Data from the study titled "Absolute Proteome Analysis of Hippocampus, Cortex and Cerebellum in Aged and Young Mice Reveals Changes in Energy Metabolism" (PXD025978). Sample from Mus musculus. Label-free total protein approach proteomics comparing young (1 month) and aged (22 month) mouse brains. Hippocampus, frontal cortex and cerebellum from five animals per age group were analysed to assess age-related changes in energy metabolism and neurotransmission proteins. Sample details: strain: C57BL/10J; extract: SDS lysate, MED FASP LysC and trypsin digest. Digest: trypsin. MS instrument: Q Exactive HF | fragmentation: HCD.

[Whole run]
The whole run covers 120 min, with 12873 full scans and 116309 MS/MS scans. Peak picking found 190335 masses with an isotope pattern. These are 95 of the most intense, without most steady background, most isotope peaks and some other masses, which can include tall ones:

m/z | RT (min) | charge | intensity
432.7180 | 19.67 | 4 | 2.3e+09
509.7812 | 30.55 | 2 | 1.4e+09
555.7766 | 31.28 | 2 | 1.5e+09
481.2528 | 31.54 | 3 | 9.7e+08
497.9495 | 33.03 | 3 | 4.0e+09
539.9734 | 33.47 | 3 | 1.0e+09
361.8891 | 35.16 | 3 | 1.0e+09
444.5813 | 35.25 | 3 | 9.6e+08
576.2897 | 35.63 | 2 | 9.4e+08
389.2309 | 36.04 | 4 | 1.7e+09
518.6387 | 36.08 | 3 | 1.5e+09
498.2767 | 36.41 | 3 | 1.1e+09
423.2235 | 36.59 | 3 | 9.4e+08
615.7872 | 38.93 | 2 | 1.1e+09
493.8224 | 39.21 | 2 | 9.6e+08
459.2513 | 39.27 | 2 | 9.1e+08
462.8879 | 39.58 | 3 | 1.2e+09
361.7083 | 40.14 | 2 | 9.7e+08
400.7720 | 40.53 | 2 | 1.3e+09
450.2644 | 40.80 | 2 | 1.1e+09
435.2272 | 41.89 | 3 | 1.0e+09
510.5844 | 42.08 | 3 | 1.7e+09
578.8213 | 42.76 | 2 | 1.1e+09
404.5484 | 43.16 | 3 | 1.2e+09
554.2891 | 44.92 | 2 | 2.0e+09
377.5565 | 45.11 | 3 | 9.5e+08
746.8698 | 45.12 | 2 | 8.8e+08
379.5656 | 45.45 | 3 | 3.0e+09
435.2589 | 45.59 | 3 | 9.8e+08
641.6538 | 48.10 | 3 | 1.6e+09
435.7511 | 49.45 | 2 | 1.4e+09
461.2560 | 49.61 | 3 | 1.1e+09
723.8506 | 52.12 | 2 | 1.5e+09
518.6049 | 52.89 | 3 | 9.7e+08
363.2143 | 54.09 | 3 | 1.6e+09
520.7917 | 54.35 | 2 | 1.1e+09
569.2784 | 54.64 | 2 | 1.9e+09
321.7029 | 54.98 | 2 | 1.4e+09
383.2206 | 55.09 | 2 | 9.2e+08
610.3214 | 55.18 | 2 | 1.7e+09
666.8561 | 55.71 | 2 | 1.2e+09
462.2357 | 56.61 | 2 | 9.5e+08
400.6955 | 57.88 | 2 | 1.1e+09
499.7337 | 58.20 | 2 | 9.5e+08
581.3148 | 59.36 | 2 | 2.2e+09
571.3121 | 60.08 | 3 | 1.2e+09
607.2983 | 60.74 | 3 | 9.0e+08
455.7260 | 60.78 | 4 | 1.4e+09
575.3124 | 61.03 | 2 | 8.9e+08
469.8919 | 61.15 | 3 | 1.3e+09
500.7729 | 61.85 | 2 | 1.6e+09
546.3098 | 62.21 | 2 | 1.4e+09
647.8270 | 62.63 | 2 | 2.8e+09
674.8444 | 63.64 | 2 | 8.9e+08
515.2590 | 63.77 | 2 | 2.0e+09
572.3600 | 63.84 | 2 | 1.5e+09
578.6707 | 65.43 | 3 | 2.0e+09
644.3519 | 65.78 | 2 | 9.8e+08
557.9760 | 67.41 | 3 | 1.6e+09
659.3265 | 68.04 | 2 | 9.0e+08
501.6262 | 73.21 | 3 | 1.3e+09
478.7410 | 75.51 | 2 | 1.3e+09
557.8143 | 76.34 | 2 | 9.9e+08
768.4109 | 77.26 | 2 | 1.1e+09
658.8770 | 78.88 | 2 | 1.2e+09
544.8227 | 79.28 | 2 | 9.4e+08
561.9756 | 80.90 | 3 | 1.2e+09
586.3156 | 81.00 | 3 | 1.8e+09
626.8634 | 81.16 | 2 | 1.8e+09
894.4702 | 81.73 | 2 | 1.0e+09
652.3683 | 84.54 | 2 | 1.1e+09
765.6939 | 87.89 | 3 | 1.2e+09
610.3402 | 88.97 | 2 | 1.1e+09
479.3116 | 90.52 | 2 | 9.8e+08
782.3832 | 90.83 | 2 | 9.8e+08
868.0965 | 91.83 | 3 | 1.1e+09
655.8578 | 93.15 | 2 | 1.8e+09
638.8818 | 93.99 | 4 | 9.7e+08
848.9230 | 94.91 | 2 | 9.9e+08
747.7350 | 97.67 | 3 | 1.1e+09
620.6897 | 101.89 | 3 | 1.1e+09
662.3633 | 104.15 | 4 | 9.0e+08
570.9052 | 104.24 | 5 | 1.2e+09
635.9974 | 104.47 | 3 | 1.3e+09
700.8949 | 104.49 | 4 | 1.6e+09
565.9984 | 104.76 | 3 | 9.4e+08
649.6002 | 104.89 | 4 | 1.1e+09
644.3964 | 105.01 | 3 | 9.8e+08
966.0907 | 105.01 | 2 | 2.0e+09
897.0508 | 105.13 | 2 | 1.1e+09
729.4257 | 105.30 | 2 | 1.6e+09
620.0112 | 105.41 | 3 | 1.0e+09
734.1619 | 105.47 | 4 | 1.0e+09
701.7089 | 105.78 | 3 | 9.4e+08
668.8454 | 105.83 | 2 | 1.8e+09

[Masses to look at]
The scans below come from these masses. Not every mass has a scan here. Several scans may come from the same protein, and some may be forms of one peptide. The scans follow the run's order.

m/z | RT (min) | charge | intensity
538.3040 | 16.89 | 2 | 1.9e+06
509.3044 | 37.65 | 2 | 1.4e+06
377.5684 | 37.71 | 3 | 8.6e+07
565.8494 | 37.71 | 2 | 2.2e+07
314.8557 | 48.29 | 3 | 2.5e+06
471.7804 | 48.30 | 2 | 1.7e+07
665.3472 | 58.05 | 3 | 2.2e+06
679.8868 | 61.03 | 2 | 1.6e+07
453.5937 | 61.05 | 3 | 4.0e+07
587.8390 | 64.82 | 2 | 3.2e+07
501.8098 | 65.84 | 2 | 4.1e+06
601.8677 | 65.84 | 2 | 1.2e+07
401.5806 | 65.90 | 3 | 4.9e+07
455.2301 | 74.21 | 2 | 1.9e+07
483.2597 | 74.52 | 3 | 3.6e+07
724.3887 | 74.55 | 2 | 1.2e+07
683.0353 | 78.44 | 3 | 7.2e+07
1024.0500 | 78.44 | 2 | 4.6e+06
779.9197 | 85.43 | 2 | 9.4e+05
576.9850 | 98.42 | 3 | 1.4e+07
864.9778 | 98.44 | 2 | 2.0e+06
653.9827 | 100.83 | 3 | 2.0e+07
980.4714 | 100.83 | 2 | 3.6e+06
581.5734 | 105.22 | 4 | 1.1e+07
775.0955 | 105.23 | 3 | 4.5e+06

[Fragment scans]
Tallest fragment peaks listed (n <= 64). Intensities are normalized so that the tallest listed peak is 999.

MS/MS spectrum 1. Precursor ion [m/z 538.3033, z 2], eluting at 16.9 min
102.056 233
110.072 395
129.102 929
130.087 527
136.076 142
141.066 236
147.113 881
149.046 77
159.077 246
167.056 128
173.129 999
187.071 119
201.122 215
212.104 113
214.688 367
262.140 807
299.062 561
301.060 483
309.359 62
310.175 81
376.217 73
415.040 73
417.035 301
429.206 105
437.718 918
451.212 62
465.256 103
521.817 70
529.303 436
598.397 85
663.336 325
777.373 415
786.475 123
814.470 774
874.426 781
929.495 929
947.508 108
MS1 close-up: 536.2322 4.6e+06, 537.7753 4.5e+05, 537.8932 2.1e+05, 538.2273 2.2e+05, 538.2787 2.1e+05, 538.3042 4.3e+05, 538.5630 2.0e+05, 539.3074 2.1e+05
Interpretation: unassigned

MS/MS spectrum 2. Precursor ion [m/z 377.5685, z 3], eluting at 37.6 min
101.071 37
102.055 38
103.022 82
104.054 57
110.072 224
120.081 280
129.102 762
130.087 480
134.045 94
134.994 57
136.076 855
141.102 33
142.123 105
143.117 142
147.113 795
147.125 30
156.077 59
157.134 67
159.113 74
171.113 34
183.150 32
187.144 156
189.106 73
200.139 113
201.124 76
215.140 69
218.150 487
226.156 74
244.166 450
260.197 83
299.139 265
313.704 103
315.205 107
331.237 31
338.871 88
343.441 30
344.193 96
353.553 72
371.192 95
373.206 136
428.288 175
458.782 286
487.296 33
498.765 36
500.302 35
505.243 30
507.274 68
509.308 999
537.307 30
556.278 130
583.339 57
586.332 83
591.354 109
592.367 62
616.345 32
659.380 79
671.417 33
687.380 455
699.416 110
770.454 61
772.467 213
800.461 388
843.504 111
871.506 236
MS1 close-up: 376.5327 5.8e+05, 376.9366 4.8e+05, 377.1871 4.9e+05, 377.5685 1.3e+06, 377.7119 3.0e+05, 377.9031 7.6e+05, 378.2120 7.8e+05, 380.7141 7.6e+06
Interpretation: ITGRLTSAIAK
Confidence: confident
Fragment annotation:
129.102,y1-H2O
130.087,y1-NH3
147.113,y1
187.144,a2
200.139,y2-H2O
201.124,y2-NH3
215.140,b2
218.150,y2
244.166,a3
331.237,y3
373.206,int(LTSA)
458.782,y9++
500.302,y10-H2O++
509.308,y10++
772.467,a8
800.461,b8

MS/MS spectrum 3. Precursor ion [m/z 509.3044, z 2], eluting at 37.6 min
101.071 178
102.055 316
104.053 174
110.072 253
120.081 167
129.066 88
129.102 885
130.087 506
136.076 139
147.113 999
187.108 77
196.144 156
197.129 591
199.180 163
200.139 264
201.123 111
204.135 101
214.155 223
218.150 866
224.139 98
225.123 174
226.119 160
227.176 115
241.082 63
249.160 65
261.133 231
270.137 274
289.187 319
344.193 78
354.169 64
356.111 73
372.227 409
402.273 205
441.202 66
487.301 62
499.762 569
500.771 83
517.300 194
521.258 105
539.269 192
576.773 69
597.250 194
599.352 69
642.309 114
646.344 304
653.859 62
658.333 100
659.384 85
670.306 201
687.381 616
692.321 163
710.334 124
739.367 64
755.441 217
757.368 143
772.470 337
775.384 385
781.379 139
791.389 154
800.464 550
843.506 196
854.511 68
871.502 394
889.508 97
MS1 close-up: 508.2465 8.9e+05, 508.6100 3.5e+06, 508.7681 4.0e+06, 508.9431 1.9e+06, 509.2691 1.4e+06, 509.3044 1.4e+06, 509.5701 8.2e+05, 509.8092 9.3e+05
Against scan 2, the neutral mass is about 113.09 Da lighter. Recurring here: scan 2's y1 and y2. Shifted by that mass: that scan's b8 to 687.381 (b7 here).
Interpretation: TGRLTSAIAK
Confidence: possible
Fragment annotation:
129.102,y1-H2O
130.087,y1-NH3
147.113,y1
200.139,y2-H2O
201.123,y2-NH3
218.150,y2
344.193,b7++
402.273,y4
659.384,a7
687.381,b7
772.470,a8
800.464,b8
843.506,a9
871.502,b9

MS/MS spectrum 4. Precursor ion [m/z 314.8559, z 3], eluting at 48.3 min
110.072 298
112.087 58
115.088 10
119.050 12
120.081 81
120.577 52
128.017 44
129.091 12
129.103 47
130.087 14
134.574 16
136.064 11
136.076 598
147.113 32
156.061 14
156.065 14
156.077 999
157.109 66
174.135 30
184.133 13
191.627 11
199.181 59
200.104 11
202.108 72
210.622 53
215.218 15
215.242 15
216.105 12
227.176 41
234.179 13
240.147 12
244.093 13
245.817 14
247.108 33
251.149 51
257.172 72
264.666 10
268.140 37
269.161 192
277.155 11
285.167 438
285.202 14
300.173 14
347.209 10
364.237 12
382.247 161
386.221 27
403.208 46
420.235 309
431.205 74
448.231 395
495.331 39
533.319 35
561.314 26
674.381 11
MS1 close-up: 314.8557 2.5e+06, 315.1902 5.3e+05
Interpretation: RQYLLLH
Confidence: confident
Fragment annotation:
110.072,imm H
112.087,imm R-NH3
134.574,b2-NH3++
136.076,imm Y
156.077,y1
191.627,y3++
199.181,int(LL-CO)
216.105,b3-NH3++
227.176,int(LL)
251.149,y2-H2O
257.172,a2
268.140,b2-NH3
269.161,y2
277.155,int(YL)
285.167,b2
364.237,y3-H2O
382.247,y3
420.235,a3
431.205,b3-NH3
448.231,b3
495.331,y4
533.319,a4
561.314,b4

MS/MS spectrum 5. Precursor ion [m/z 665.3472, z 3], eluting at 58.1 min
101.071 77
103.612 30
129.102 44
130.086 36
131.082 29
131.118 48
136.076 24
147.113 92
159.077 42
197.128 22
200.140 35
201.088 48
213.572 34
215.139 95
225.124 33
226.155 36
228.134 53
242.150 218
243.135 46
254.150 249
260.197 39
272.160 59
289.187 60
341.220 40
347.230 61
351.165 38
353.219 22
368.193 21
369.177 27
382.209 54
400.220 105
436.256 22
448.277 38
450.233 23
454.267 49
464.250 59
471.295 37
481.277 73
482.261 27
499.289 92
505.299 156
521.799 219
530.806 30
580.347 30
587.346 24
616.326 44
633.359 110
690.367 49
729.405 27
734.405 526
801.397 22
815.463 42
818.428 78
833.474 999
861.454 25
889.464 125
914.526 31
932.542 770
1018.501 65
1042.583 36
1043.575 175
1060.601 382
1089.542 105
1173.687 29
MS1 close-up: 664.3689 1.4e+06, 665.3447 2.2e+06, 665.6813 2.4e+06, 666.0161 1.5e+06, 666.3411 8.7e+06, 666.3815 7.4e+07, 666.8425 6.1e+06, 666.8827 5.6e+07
Interpretation: SGQTYSPSRVLITENDVK
Confidence: possible
Fragment annotation:
101.071,imm Q
129.102,y1-H2O
130.086,y1-NH3
136.076,imm Y
147.113,y1
729.405,y13++
801.397,y7-NH3
818.428,y7
861.454,y15++
Probably mixed in: ELAEAQDDSILK [z=2] - b2 243.135, y2 260.197, y6 690.367, y8 889.464, y9 1018.501, y10 1089.542

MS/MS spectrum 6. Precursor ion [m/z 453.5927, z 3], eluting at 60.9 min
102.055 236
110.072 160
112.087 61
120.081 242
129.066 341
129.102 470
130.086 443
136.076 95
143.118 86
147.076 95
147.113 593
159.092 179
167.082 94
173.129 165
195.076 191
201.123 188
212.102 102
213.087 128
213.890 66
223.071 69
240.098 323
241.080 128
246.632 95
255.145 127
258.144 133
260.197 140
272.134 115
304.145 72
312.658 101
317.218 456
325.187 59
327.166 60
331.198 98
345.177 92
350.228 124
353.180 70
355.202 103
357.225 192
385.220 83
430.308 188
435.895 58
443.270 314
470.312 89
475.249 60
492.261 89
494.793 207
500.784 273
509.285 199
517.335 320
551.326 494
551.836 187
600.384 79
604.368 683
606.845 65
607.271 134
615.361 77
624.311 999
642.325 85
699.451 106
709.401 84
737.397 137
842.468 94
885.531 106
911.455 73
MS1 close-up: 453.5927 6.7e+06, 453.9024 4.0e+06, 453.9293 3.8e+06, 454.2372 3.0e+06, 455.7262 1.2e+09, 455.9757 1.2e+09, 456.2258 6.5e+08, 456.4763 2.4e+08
Interpretation: EQLRDISSIGLK
Confidence: confident
Fragment annotation:
102.055,a1
112.087,imm R-NH3
129.102,y1-H2O
130.086,y1-NH3
147.113,y1
173.129,int(IS-CO)
201.123,int(IS)
240.098,b2-H2O
241.080,b2-NH3
255.145,b4-H2O++
258.144,int(SIG)
260.197,y2
272.134,int(RD)
312.658,b5-H2O++
317.218,y3
345.177,int(SSIG)
350.228,y7-H2O++
353.180,b3-H2O
385.220,int(LRD)
430.308,y4
494.793,y9++
509.285,b4-H2O
517.335,y5
551.326,y10++
604.368,y6
615.361,y11++
624.311,b5-H2O
642.325,b5
699.451,y7-H2O
737.397,b6-H2O
911.455,b8-H2O

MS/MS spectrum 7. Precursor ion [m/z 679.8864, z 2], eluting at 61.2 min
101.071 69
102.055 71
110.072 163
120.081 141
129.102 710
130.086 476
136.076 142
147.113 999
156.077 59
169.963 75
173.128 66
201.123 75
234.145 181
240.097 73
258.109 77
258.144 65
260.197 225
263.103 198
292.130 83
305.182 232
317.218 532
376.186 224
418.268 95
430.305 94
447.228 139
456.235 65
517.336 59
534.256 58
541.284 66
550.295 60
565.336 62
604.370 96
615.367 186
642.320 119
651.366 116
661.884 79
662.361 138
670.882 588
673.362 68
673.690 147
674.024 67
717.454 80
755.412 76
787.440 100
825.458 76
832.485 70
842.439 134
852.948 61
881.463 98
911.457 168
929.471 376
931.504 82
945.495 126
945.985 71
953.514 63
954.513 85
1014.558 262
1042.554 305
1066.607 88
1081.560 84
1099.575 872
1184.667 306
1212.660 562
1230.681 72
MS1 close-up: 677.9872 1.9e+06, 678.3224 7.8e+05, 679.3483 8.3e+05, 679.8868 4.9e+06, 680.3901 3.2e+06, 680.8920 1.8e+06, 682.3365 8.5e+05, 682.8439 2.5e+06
The same neutral mass as scan 6, in a different charge state and at about the same time. Shared peaks include scan 6's b5, y1, y2, y3, y4, y5, y6 and y11++.
Interpretation: EQLRDISSIGLK
Confidence: confident
Fragment annotation:
101.071,imm Q
102.055,a1
129.102,y1-H2O
130.086,y1-NH3
147.113,y1
173.128,int(IS-CO)
201.123,int(IS)
240.097,b2-H2O
258.109,b2
258.144,int(SIG)
260.197,y2
317.218,y3
430.305,y4
456.235,b8-H2O++
517.336,y5
541.284,b10-H2O++
550.295,b10++
604.370,y6
615.367,y11++
642.320,b5
670.882,prec-H2O++
717.454,y7
755.412,b6
832.485,y8
842.439,b7
911.457,b8-H2O
929.471,b8
1014.558,a9
1042.554,b9
1081.560,b10-H2O
1099.575,b10
1184.667,a11
1212.660,b11

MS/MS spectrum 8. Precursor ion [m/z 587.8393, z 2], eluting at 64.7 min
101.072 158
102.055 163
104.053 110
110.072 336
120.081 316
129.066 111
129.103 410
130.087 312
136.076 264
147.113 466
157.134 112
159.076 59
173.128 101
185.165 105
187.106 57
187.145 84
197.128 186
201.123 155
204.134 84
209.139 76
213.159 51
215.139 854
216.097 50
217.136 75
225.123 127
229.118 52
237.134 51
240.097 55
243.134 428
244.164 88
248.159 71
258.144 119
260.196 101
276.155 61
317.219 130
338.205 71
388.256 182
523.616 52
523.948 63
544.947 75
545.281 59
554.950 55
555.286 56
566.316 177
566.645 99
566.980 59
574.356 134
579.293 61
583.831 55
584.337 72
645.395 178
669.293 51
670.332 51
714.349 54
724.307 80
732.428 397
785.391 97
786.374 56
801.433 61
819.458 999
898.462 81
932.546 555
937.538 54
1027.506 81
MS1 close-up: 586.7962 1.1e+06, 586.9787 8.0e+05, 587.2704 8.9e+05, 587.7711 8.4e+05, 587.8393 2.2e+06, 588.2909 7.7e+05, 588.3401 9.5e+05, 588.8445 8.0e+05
Interpretation: EIISSASVAGLK
Confidence: confident
Fragment annotation:
101.072,int(AG-CO)
102.055,a1
129.066,int(AG)
129.103,y1-H2O
130.087,y1-NH3
147.113,y1
159.076,int(SA)
173.128,int(IS-CO)
187.106,int(SV)
201.123,int(IS)
215.139,a2
225.123,b2-H2O
243.134,b2
258.144,int(ASV)
260.196,y2
317.219,y3
338.205,b3-H2O
388.256,y4
574.356,y6
645.395,y7
732.428,y8
819.458,y9
932.546,y10

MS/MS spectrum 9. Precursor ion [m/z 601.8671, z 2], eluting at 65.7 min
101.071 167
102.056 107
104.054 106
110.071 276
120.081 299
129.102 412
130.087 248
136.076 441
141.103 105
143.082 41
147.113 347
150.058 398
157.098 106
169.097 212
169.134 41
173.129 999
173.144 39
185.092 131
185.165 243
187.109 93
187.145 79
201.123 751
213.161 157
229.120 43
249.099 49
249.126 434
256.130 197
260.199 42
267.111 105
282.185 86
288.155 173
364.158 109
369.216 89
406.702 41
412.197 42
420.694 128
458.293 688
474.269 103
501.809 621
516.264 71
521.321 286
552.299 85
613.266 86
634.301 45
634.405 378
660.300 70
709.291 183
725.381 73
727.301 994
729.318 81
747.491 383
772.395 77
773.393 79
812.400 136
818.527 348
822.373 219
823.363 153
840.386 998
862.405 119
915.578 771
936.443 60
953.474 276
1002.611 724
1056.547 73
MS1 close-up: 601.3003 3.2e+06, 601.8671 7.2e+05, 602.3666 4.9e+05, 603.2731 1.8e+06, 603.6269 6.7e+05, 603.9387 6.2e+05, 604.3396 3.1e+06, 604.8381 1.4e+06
Interpretation: TVSPALIARFK
Confidence: confident
Fragment annotation:
120.081,imm F
129.102,y1-H2O
130.087,y1-NH3
141.103,int(PA-CO)
147.113,y1
157.098,int(SP-CO)
169.097,int(PA)
173.129,a2
185.092,int(SP)
187.109,int(VS)
201.123,b2
256.130,int(SPA)
288.155,b3
369.216,int(SPAL)
458.293,y8++
501.809,y9++
521.321,y4
634.405,y5
747.491,y6
818.527,y7
915.578,y8
1002.611,y9

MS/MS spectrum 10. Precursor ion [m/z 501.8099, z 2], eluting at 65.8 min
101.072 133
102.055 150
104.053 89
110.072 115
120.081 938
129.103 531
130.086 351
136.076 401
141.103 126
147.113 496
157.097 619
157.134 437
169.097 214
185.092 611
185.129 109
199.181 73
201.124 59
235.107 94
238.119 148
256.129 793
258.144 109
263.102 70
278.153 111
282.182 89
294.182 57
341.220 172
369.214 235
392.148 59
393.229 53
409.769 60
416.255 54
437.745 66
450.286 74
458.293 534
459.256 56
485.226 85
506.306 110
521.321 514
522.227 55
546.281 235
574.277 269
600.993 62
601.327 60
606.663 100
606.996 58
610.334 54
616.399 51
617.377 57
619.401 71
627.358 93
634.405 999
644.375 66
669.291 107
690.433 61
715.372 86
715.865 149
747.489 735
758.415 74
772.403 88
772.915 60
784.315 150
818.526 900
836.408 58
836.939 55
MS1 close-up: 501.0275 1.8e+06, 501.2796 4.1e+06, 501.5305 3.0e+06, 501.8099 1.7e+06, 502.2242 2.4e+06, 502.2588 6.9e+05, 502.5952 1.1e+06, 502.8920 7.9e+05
Compared with scan 9, this peptide measures about 200.11 Da lighter. The two peak together, so the shorter may have broken off the longer in the ion source. Recurring here: that scan's y1, y4, y5, y6, y7 and y8++.
Interpretation: SPALIARFK
Confidence: confident
Fragment annotation:
120.081,imm F
129.103,y1-H2O
130.086,y1-NH3
141.103,int(PA-CO)
147.113,y1
157.097,a2
157.134,int(AL-CO)
169.097,int(PA)
185.092,b2
185.129,int(AL)
238.119,b3-H2O
256.129,b3
282.182,int(PAL)
294.182,y2
341.220,a4
369.214,b4
409.769,y7++
450.286,y3
458.293,y8++
521.321,y4
617.377,y5-NH3
634.405,y5
747.489,y6
818.526,y7

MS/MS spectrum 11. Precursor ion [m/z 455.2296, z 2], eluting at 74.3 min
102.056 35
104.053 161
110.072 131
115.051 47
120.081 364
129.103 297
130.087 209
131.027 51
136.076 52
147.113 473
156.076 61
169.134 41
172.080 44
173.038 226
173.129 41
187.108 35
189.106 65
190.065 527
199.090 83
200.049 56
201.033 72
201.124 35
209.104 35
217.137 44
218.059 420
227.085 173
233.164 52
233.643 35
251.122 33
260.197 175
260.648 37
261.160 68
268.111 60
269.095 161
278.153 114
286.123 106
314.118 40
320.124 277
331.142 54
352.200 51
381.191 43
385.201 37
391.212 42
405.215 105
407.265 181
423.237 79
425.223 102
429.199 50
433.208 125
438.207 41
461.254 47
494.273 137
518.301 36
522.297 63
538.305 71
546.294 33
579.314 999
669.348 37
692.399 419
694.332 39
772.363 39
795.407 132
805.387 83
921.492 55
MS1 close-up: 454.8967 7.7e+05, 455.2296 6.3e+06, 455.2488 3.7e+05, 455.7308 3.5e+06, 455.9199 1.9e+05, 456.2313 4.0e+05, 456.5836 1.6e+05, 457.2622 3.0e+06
Interpretation: NCIGDFLK
Confidence: confident
Fragment annotation:
120.081,imm F
129.103,y1-H2O
130.087,y1-NH3
147.113,y1
190.065,a2
200.049,b2-H2O
201.033,b2-NH3
218.059,b2
233.164,int(FL-CO)
260.197,y2
261.160,int(FL)
314.118,b3-NH3
320.124,int(GDF)
331.142,b3
407.265,y3
433.208,int(IGDF)
522.297,y4
579.314,y5
692.399,y6
795.407,y7

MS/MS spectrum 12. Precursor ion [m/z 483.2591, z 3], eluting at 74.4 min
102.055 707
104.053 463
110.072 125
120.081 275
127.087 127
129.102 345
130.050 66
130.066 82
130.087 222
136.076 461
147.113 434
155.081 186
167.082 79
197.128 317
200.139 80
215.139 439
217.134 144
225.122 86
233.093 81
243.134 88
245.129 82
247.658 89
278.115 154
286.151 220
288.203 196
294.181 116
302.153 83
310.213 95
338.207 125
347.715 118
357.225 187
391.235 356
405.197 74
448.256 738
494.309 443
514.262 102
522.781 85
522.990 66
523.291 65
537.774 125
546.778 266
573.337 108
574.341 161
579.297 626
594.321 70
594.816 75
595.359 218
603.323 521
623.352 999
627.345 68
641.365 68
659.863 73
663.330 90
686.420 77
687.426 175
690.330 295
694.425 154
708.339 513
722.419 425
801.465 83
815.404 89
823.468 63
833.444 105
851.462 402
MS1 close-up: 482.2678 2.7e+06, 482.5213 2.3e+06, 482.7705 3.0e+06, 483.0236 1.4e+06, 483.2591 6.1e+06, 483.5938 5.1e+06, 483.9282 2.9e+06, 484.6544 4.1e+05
Interpretation: ELIREVEMGPFK
Confidence: confident
Fragment annotation:
102.055,a1
104.053,imm M
120.081,imm F
127.087,int(GP-CO)
129.102,y1-H2O
130.087,y1-NH3
147.113,y1
155.081,int(GP)
215.139,a2
217.134,int(PF-CO)
225.122,b2-H2O
243.134,b2
245.129,int(PF)
247.658,b4-H2O++
286.151,int(RE)
294.181,y2
302.153,int(GPF)
338.207,b3-H2O
391.235,y3
448.256,y4
494.309,b4-H2O
514.262,int(REVE)
537.774,y9-H2O++
546.778,y9++
579.297,y5
594.321,y10-H2O++
603.323,y10++
623.352,b5-H2O
641.365,b5
659.863,y11++
690.330,y6-H2O
708.339,y6
722.419,b6-H2O
851.462,b7-H2O

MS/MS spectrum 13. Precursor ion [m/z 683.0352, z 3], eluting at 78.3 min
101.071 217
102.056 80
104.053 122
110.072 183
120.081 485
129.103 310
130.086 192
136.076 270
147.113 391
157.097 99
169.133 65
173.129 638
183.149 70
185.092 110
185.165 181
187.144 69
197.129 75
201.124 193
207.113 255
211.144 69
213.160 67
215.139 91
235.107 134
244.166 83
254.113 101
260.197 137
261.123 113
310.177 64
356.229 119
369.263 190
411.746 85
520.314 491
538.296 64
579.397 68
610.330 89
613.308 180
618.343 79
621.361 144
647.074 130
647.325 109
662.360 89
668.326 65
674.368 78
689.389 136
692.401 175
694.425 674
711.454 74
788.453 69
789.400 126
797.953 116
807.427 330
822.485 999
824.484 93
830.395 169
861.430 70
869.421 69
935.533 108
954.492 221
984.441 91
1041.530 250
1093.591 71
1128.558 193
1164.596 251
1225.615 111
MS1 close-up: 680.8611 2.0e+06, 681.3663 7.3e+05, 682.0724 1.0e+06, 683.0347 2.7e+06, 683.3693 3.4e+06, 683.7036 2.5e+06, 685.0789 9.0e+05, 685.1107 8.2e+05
Interpretation: VIRPLDQPSSFDATPYIK
Confidence: confident
Fragment annotation:
101.071,imm Q
120.081,imm F
129.103,y1-H2O
130.086,y1-NH3
136.076,imm Y
147.113,y1
157.097,int(PS-CO)
183.149,int(PL-CO)
185.092,int(PS)
185.165,a2
207.113,int(SF-CO)
211.144,int(PL)
213.160,b2
235.107,int(SF)
260.197,y2
261.123,int(PY)
369.263,b3
411.746,b7++
520.314,y4
538.296,b10-H2O++
579.397,b5
613.308,y11++
621.361,y5
692.401,y6
694.425,b6
807.427,y7
822.485,b7
954.492,y8
1041.530,y9
1093.591,b10
1128.558,y10
1225.615,y11

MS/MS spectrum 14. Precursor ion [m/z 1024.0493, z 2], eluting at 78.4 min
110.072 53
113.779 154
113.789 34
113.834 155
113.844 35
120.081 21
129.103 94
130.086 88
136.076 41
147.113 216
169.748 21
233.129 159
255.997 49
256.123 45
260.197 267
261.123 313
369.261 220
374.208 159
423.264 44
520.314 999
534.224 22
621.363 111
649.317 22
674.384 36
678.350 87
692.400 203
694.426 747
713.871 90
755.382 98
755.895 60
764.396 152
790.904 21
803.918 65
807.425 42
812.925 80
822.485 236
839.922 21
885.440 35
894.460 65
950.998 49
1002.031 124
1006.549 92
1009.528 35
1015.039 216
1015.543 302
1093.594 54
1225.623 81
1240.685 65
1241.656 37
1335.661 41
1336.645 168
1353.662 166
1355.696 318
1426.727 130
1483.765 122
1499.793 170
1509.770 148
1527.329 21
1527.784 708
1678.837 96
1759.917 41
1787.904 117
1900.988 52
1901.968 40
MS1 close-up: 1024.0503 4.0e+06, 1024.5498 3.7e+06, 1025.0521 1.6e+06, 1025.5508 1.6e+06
The same neutral mass as scan 13, in a different charge state and at about the same time. Shared peaks include scan 13's b10, y1, y2, y4, y5, y6, y7 and y11.
Interpretation: VIRPLDQPSSFDATPYIK
Confidence: confident
Fragment annotation:
120.081,imm F
129.103,y1-H2O
130.086,y1-NH3
136.076,imm Y
147.113,y1
233.129,int(PY-CO)
260.197,y2
261.123,int(PY)
369.261,b3
374.208,int(PYI)
423.264,y3
520.314,y4
534.224,int(PSSFD)
621.363,y5
674.384,y6-H2O
678.350,b12++
692.400,y6
694.426,b6
713.871,b13++
755.382,b14-H2O++
764.396,b14++
803.918,b15-H2O++
807.425,y7
812.925,b15++
822.485,b7
839.922,y15++
885.440,b16-H2O++
894.460,b16++
950.998,b17++
1015.039,prec-H2O++
1015.543,prec-NH3++
1093.594,b10
1225.623,y11
1240.685,b11
1335.661,y12-H2O
1336.645,y12-NH3
1353.662,y12
1355.696,b12
1426.727,b13
1499.793,a14
1509.770,b14-H2O
1527.784,b14
1678.837,y15
1787.904,b16
1900.988,b17

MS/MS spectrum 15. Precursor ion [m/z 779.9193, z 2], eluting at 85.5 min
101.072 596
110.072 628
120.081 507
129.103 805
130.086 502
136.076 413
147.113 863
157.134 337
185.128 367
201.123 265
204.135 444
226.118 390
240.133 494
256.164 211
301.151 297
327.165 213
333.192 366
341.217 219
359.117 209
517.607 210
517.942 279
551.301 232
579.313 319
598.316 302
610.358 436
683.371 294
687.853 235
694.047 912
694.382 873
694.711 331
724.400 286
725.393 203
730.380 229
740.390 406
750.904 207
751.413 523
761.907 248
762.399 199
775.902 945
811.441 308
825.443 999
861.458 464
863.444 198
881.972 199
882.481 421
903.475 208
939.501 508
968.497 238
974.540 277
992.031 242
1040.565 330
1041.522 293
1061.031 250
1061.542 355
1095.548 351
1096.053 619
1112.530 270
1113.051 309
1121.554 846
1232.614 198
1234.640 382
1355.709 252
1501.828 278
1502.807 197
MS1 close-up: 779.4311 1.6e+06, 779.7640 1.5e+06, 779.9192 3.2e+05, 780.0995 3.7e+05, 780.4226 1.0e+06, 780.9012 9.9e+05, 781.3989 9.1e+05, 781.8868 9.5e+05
Interpretation: ALAAEEIRQMLEGK
Confidence: confident
Fragment annotation:
101.072,imm Q
129.103,y1-H2O
130.086,y1-NH3
147.113,y1
157.134,a2
185.128,b2
204.135,y2
256.164,b3
687.853,y12++
861.458,y7
974.540,y8
1095.548,b10-H2O
1232.614,y10
1355.709,b12

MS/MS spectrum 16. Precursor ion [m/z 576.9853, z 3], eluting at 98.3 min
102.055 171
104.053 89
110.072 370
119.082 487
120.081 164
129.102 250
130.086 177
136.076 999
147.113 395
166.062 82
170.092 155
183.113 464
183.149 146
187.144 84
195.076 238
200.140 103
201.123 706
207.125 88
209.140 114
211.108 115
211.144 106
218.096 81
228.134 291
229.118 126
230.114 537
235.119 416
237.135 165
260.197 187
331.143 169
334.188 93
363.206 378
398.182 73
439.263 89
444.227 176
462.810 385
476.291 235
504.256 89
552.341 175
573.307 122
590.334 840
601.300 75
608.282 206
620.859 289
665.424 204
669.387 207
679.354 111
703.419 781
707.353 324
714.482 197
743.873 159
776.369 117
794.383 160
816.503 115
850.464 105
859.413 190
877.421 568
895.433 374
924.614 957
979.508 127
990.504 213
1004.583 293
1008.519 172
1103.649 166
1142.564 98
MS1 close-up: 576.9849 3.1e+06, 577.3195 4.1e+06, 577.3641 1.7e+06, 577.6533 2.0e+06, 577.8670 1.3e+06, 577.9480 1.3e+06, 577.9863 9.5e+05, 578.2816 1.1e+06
Interpretation: EVYPHVSTIINICLK
Confidence: confident
Fragment annotation:
102.055,a1
110.072,imm H
129.102,y1-H2O
130.086,y1-NH3
136.076,imm Y
147.113,y1
200.140,int(IN-CO)
201.123,a2
207.125,int(PH-CO)
209.140,int(HV-CO)
211.108,b2-H2O
228.134,int(IN)
229.118,b2
235.119,int(PH)
237.135,int(HV)
260.197,y2
331.143,int(NIC)
334.188,int(PHV)
363.206,y3
398.182,int(YPH)
444.227,int(INIC)
476.291,y4
573.307,y5-NH3
590.334,y5
608.282,b5-H2O
620.859,y11++
669.387,y12++
703.419,y6
707.353,b6-H2O
794.383,b7-H2O
816.503,y7
895.433,b8-H2O
1004.583,y9
1008.519,b9-H2O
1103.649,y10

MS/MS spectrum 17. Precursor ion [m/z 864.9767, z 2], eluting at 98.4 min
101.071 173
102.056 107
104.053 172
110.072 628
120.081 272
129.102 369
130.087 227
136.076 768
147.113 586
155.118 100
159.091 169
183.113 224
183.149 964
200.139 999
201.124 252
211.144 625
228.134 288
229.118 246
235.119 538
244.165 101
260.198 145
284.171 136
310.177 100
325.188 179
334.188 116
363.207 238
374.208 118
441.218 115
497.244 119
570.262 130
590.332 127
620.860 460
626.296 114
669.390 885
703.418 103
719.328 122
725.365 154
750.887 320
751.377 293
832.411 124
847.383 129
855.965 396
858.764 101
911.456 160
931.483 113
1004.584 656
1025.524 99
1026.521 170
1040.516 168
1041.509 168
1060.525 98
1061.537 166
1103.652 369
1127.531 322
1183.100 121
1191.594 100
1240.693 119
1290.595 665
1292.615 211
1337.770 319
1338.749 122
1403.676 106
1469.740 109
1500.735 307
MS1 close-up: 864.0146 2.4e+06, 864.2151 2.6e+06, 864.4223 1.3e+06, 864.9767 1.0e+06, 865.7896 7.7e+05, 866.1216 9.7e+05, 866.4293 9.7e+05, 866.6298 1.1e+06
The same neutral mass as scan 16, at another charge and at about the same time. The peaks in common include that scan's y2, y3, y5, y6, y9, y10, y11++ and y12++.
Interpretation: EVYPHVSTIINICLK
Confidence: confident
Fragment annotation:
102.056,a1
110.072,imm H
129.102,y1-H2O
130.087,y1-NH3
136.076,imm Y
147.113,y1
200.139,int(IN-CO)
201.124,a2
228.134,int(IN)
229.118,b2
235.119,int(PH)
260.198,y2
334.188,int(PHV)
363.207,y3
590.332,y5
620.860,y11++
626.296,b5
669.390,y12++
703.418,y6
725.365,b6
855.965,prec-H2O++
1004.584,y9
1026.521,b9
1103.652,y10
1240.693,y11
1337.770,y12
1469.740,b13

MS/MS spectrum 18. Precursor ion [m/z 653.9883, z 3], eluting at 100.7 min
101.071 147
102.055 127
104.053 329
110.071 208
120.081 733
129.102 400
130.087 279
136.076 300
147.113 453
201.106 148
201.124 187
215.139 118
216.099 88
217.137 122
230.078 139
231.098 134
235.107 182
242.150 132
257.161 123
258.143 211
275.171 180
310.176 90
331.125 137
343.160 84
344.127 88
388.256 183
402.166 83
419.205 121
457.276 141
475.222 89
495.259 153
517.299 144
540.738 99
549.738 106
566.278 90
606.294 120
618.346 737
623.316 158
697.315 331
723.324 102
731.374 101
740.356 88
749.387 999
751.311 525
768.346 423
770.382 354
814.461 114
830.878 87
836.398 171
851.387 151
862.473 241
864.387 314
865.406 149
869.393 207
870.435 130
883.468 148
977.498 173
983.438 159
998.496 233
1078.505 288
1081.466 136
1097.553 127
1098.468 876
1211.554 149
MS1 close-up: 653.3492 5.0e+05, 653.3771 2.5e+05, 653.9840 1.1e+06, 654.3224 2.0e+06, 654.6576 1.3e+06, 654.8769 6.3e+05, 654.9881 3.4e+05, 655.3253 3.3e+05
Interpretation: DFRFMATNDLMTELQK
Confidence: probable
Fragment annotation:
101.071,imm Q
102.055,imm E
104.053,imm M
120.081,imm F
129.102,y1-H2O
130.087,y1-NH3
147.113,y1
216.099,int(TN)
230.078,int(ND)
231.098,int(TE)
235.107,a2
242.150,int(LQ)
257.161,y2-H2O
258.143,y2-NH3
275.171,y2
331.125,int(TND)
343.160,int(NDL)
388.256,y3
419.205,b3
475.222,int(LMTE)
517.299,y4
540.738,b9-H2O++
549.738,b9++
566.278,b4
618.346,y5
623.316,y11-H2O++
697.315,b5
731.374,y6-H2O
740.356,a6
749.387,y6
768.346,b6
851.387,b7-H2O
862.473,y7
869.393,b7
977.498,y8
983.438,b8
1098.468,b9
1211.554,b10

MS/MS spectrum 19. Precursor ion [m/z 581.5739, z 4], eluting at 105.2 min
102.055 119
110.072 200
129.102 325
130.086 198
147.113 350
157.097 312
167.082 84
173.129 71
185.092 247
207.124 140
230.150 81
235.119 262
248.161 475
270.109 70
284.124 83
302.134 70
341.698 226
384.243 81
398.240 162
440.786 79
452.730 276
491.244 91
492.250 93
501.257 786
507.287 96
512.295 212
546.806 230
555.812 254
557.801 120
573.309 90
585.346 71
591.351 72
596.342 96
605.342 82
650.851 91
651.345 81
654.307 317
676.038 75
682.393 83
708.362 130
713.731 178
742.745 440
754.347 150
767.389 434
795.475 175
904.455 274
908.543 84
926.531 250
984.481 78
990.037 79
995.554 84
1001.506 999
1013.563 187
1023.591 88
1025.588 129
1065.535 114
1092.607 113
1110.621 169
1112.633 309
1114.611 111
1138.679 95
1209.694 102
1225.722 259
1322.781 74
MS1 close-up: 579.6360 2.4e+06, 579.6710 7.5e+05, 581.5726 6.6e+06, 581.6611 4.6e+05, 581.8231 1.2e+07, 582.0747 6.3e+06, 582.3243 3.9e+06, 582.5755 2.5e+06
Interpretation: PSLIRDLLDSVLPHLYNETK
Confidence: confident
Fragment annotation:
102.055,imm E
110.072,imm H
129.102,y1-H2O
130.086,y1-NH3
147.113,y1
157.097,a2
167.082,b2-H2O
185.092,b2
207.124,int(PH-CO)
230.150,y2-H2O
235.119,int(PH)
248.161,y2
284.124,int(DSV-H2O)
302.134,int(DSV)
341.698,b6++
398.240,b7++
452.730,y7++
491.244,y4
492.250,y8-H2O++
501.257,y8++
512.295,b9++
546.806,b10-H2O++
555.812,b10++
557.801,y9++
596.342,b11-H2O++
605.342,b11++
650.851,y11++
654.307,y5
676.038,y17+++
682.393,b6
708.362,y12++
713.731,y18+++
742.745,y19+++
754.347,int(PHLYNE)
767.389,y6
795.475,b7
904.455,y7
908.543,b8
984.481,y8-NH3
1001.506,y8
1013.563,y17++
1023.591,b9
1092.607,b10-H2O
1110.621,b10
1209.694,b11
1322.781,b12

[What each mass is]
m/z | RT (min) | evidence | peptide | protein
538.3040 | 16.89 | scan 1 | unassigned | -
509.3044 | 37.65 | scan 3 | TGRLTSAIAK (uncertain) | Cand1, if the peptide is right
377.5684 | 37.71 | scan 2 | ITGRLTSAIAK | Cand1
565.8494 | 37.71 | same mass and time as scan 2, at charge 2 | ITGRLTSAIAK | Cand1
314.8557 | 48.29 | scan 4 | RQYLLLH | Cand1 (or a close relative)
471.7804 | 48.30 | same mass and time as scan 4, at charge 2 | RQYLLLH | Cand1 (or a close relative)
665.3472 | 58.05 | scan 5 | SGQTYSPSRVLITENDVK (uncertain) | Wrnip1, if the peptide is right
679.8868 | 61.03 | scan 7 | EQLRDISSIGLK | Cand1
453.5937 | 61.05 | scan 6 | EQLRDISSIGLK | Cand1
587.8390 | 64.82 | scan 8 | EIISSASVAGLK | Cand1
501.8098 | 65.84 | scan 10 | SPALIARFK | Cand1
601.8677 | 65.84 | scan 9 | TVSPALIARFK | Cand1
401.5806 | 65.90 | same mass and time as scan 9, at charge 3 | TVSPALIARFK | Cand1
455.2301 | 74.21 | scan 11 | NCIGDFLK | Cand1
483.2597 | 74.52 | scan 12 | ELIREVEMGPFK | Cand1
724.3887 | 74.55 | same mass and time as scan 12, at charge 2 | ELIREVEMGPFK | Cand1
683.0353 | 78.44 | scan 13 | VIRPLDQPSSFDATPYIK | Cand1
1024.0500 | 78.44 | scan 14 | VIRPLDQPSSFDATPYIK | Cand1
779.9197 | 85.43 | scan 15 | ALAAEEIRQMLEGK | Wrnip1
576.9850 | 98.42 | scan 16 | EVYPHVSTIINICLK | Cand1
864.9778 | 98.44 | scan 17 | EVYPHVSTIINICLK | Cand1
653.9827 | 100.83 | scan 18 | DFRFMATNDLMTELQK | Cand1
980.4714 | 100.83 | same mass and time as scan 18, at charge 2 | DFRFMATNDLMTELQK | Cand1
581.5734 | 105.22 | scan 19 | PSLIRDLLDSVLPHLYNETK | Cand1
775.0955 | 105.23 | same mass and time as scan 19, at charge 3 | PSLIRDLLDSVLPHLYNETK | Cand1

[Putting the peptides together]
- Scans 2, 4, 6, 7, 8, 9, 10, 11, 12, 13, 14, 16, 17, 18 and 19: 12 peptides of Cullin-associated NEDD8-dissociated protein 1 (Cand1, Q6ZQ38). These scans cover residues 21-36, 100-111, 134-144, 289-303, 374-384, 549-566, 905-911, 915-926, 1006-1013, 1038-1057 and 1061-1072 of its 1230 residues. 1 of the peptides could also come from a close relative. Scan 3 may belong here too.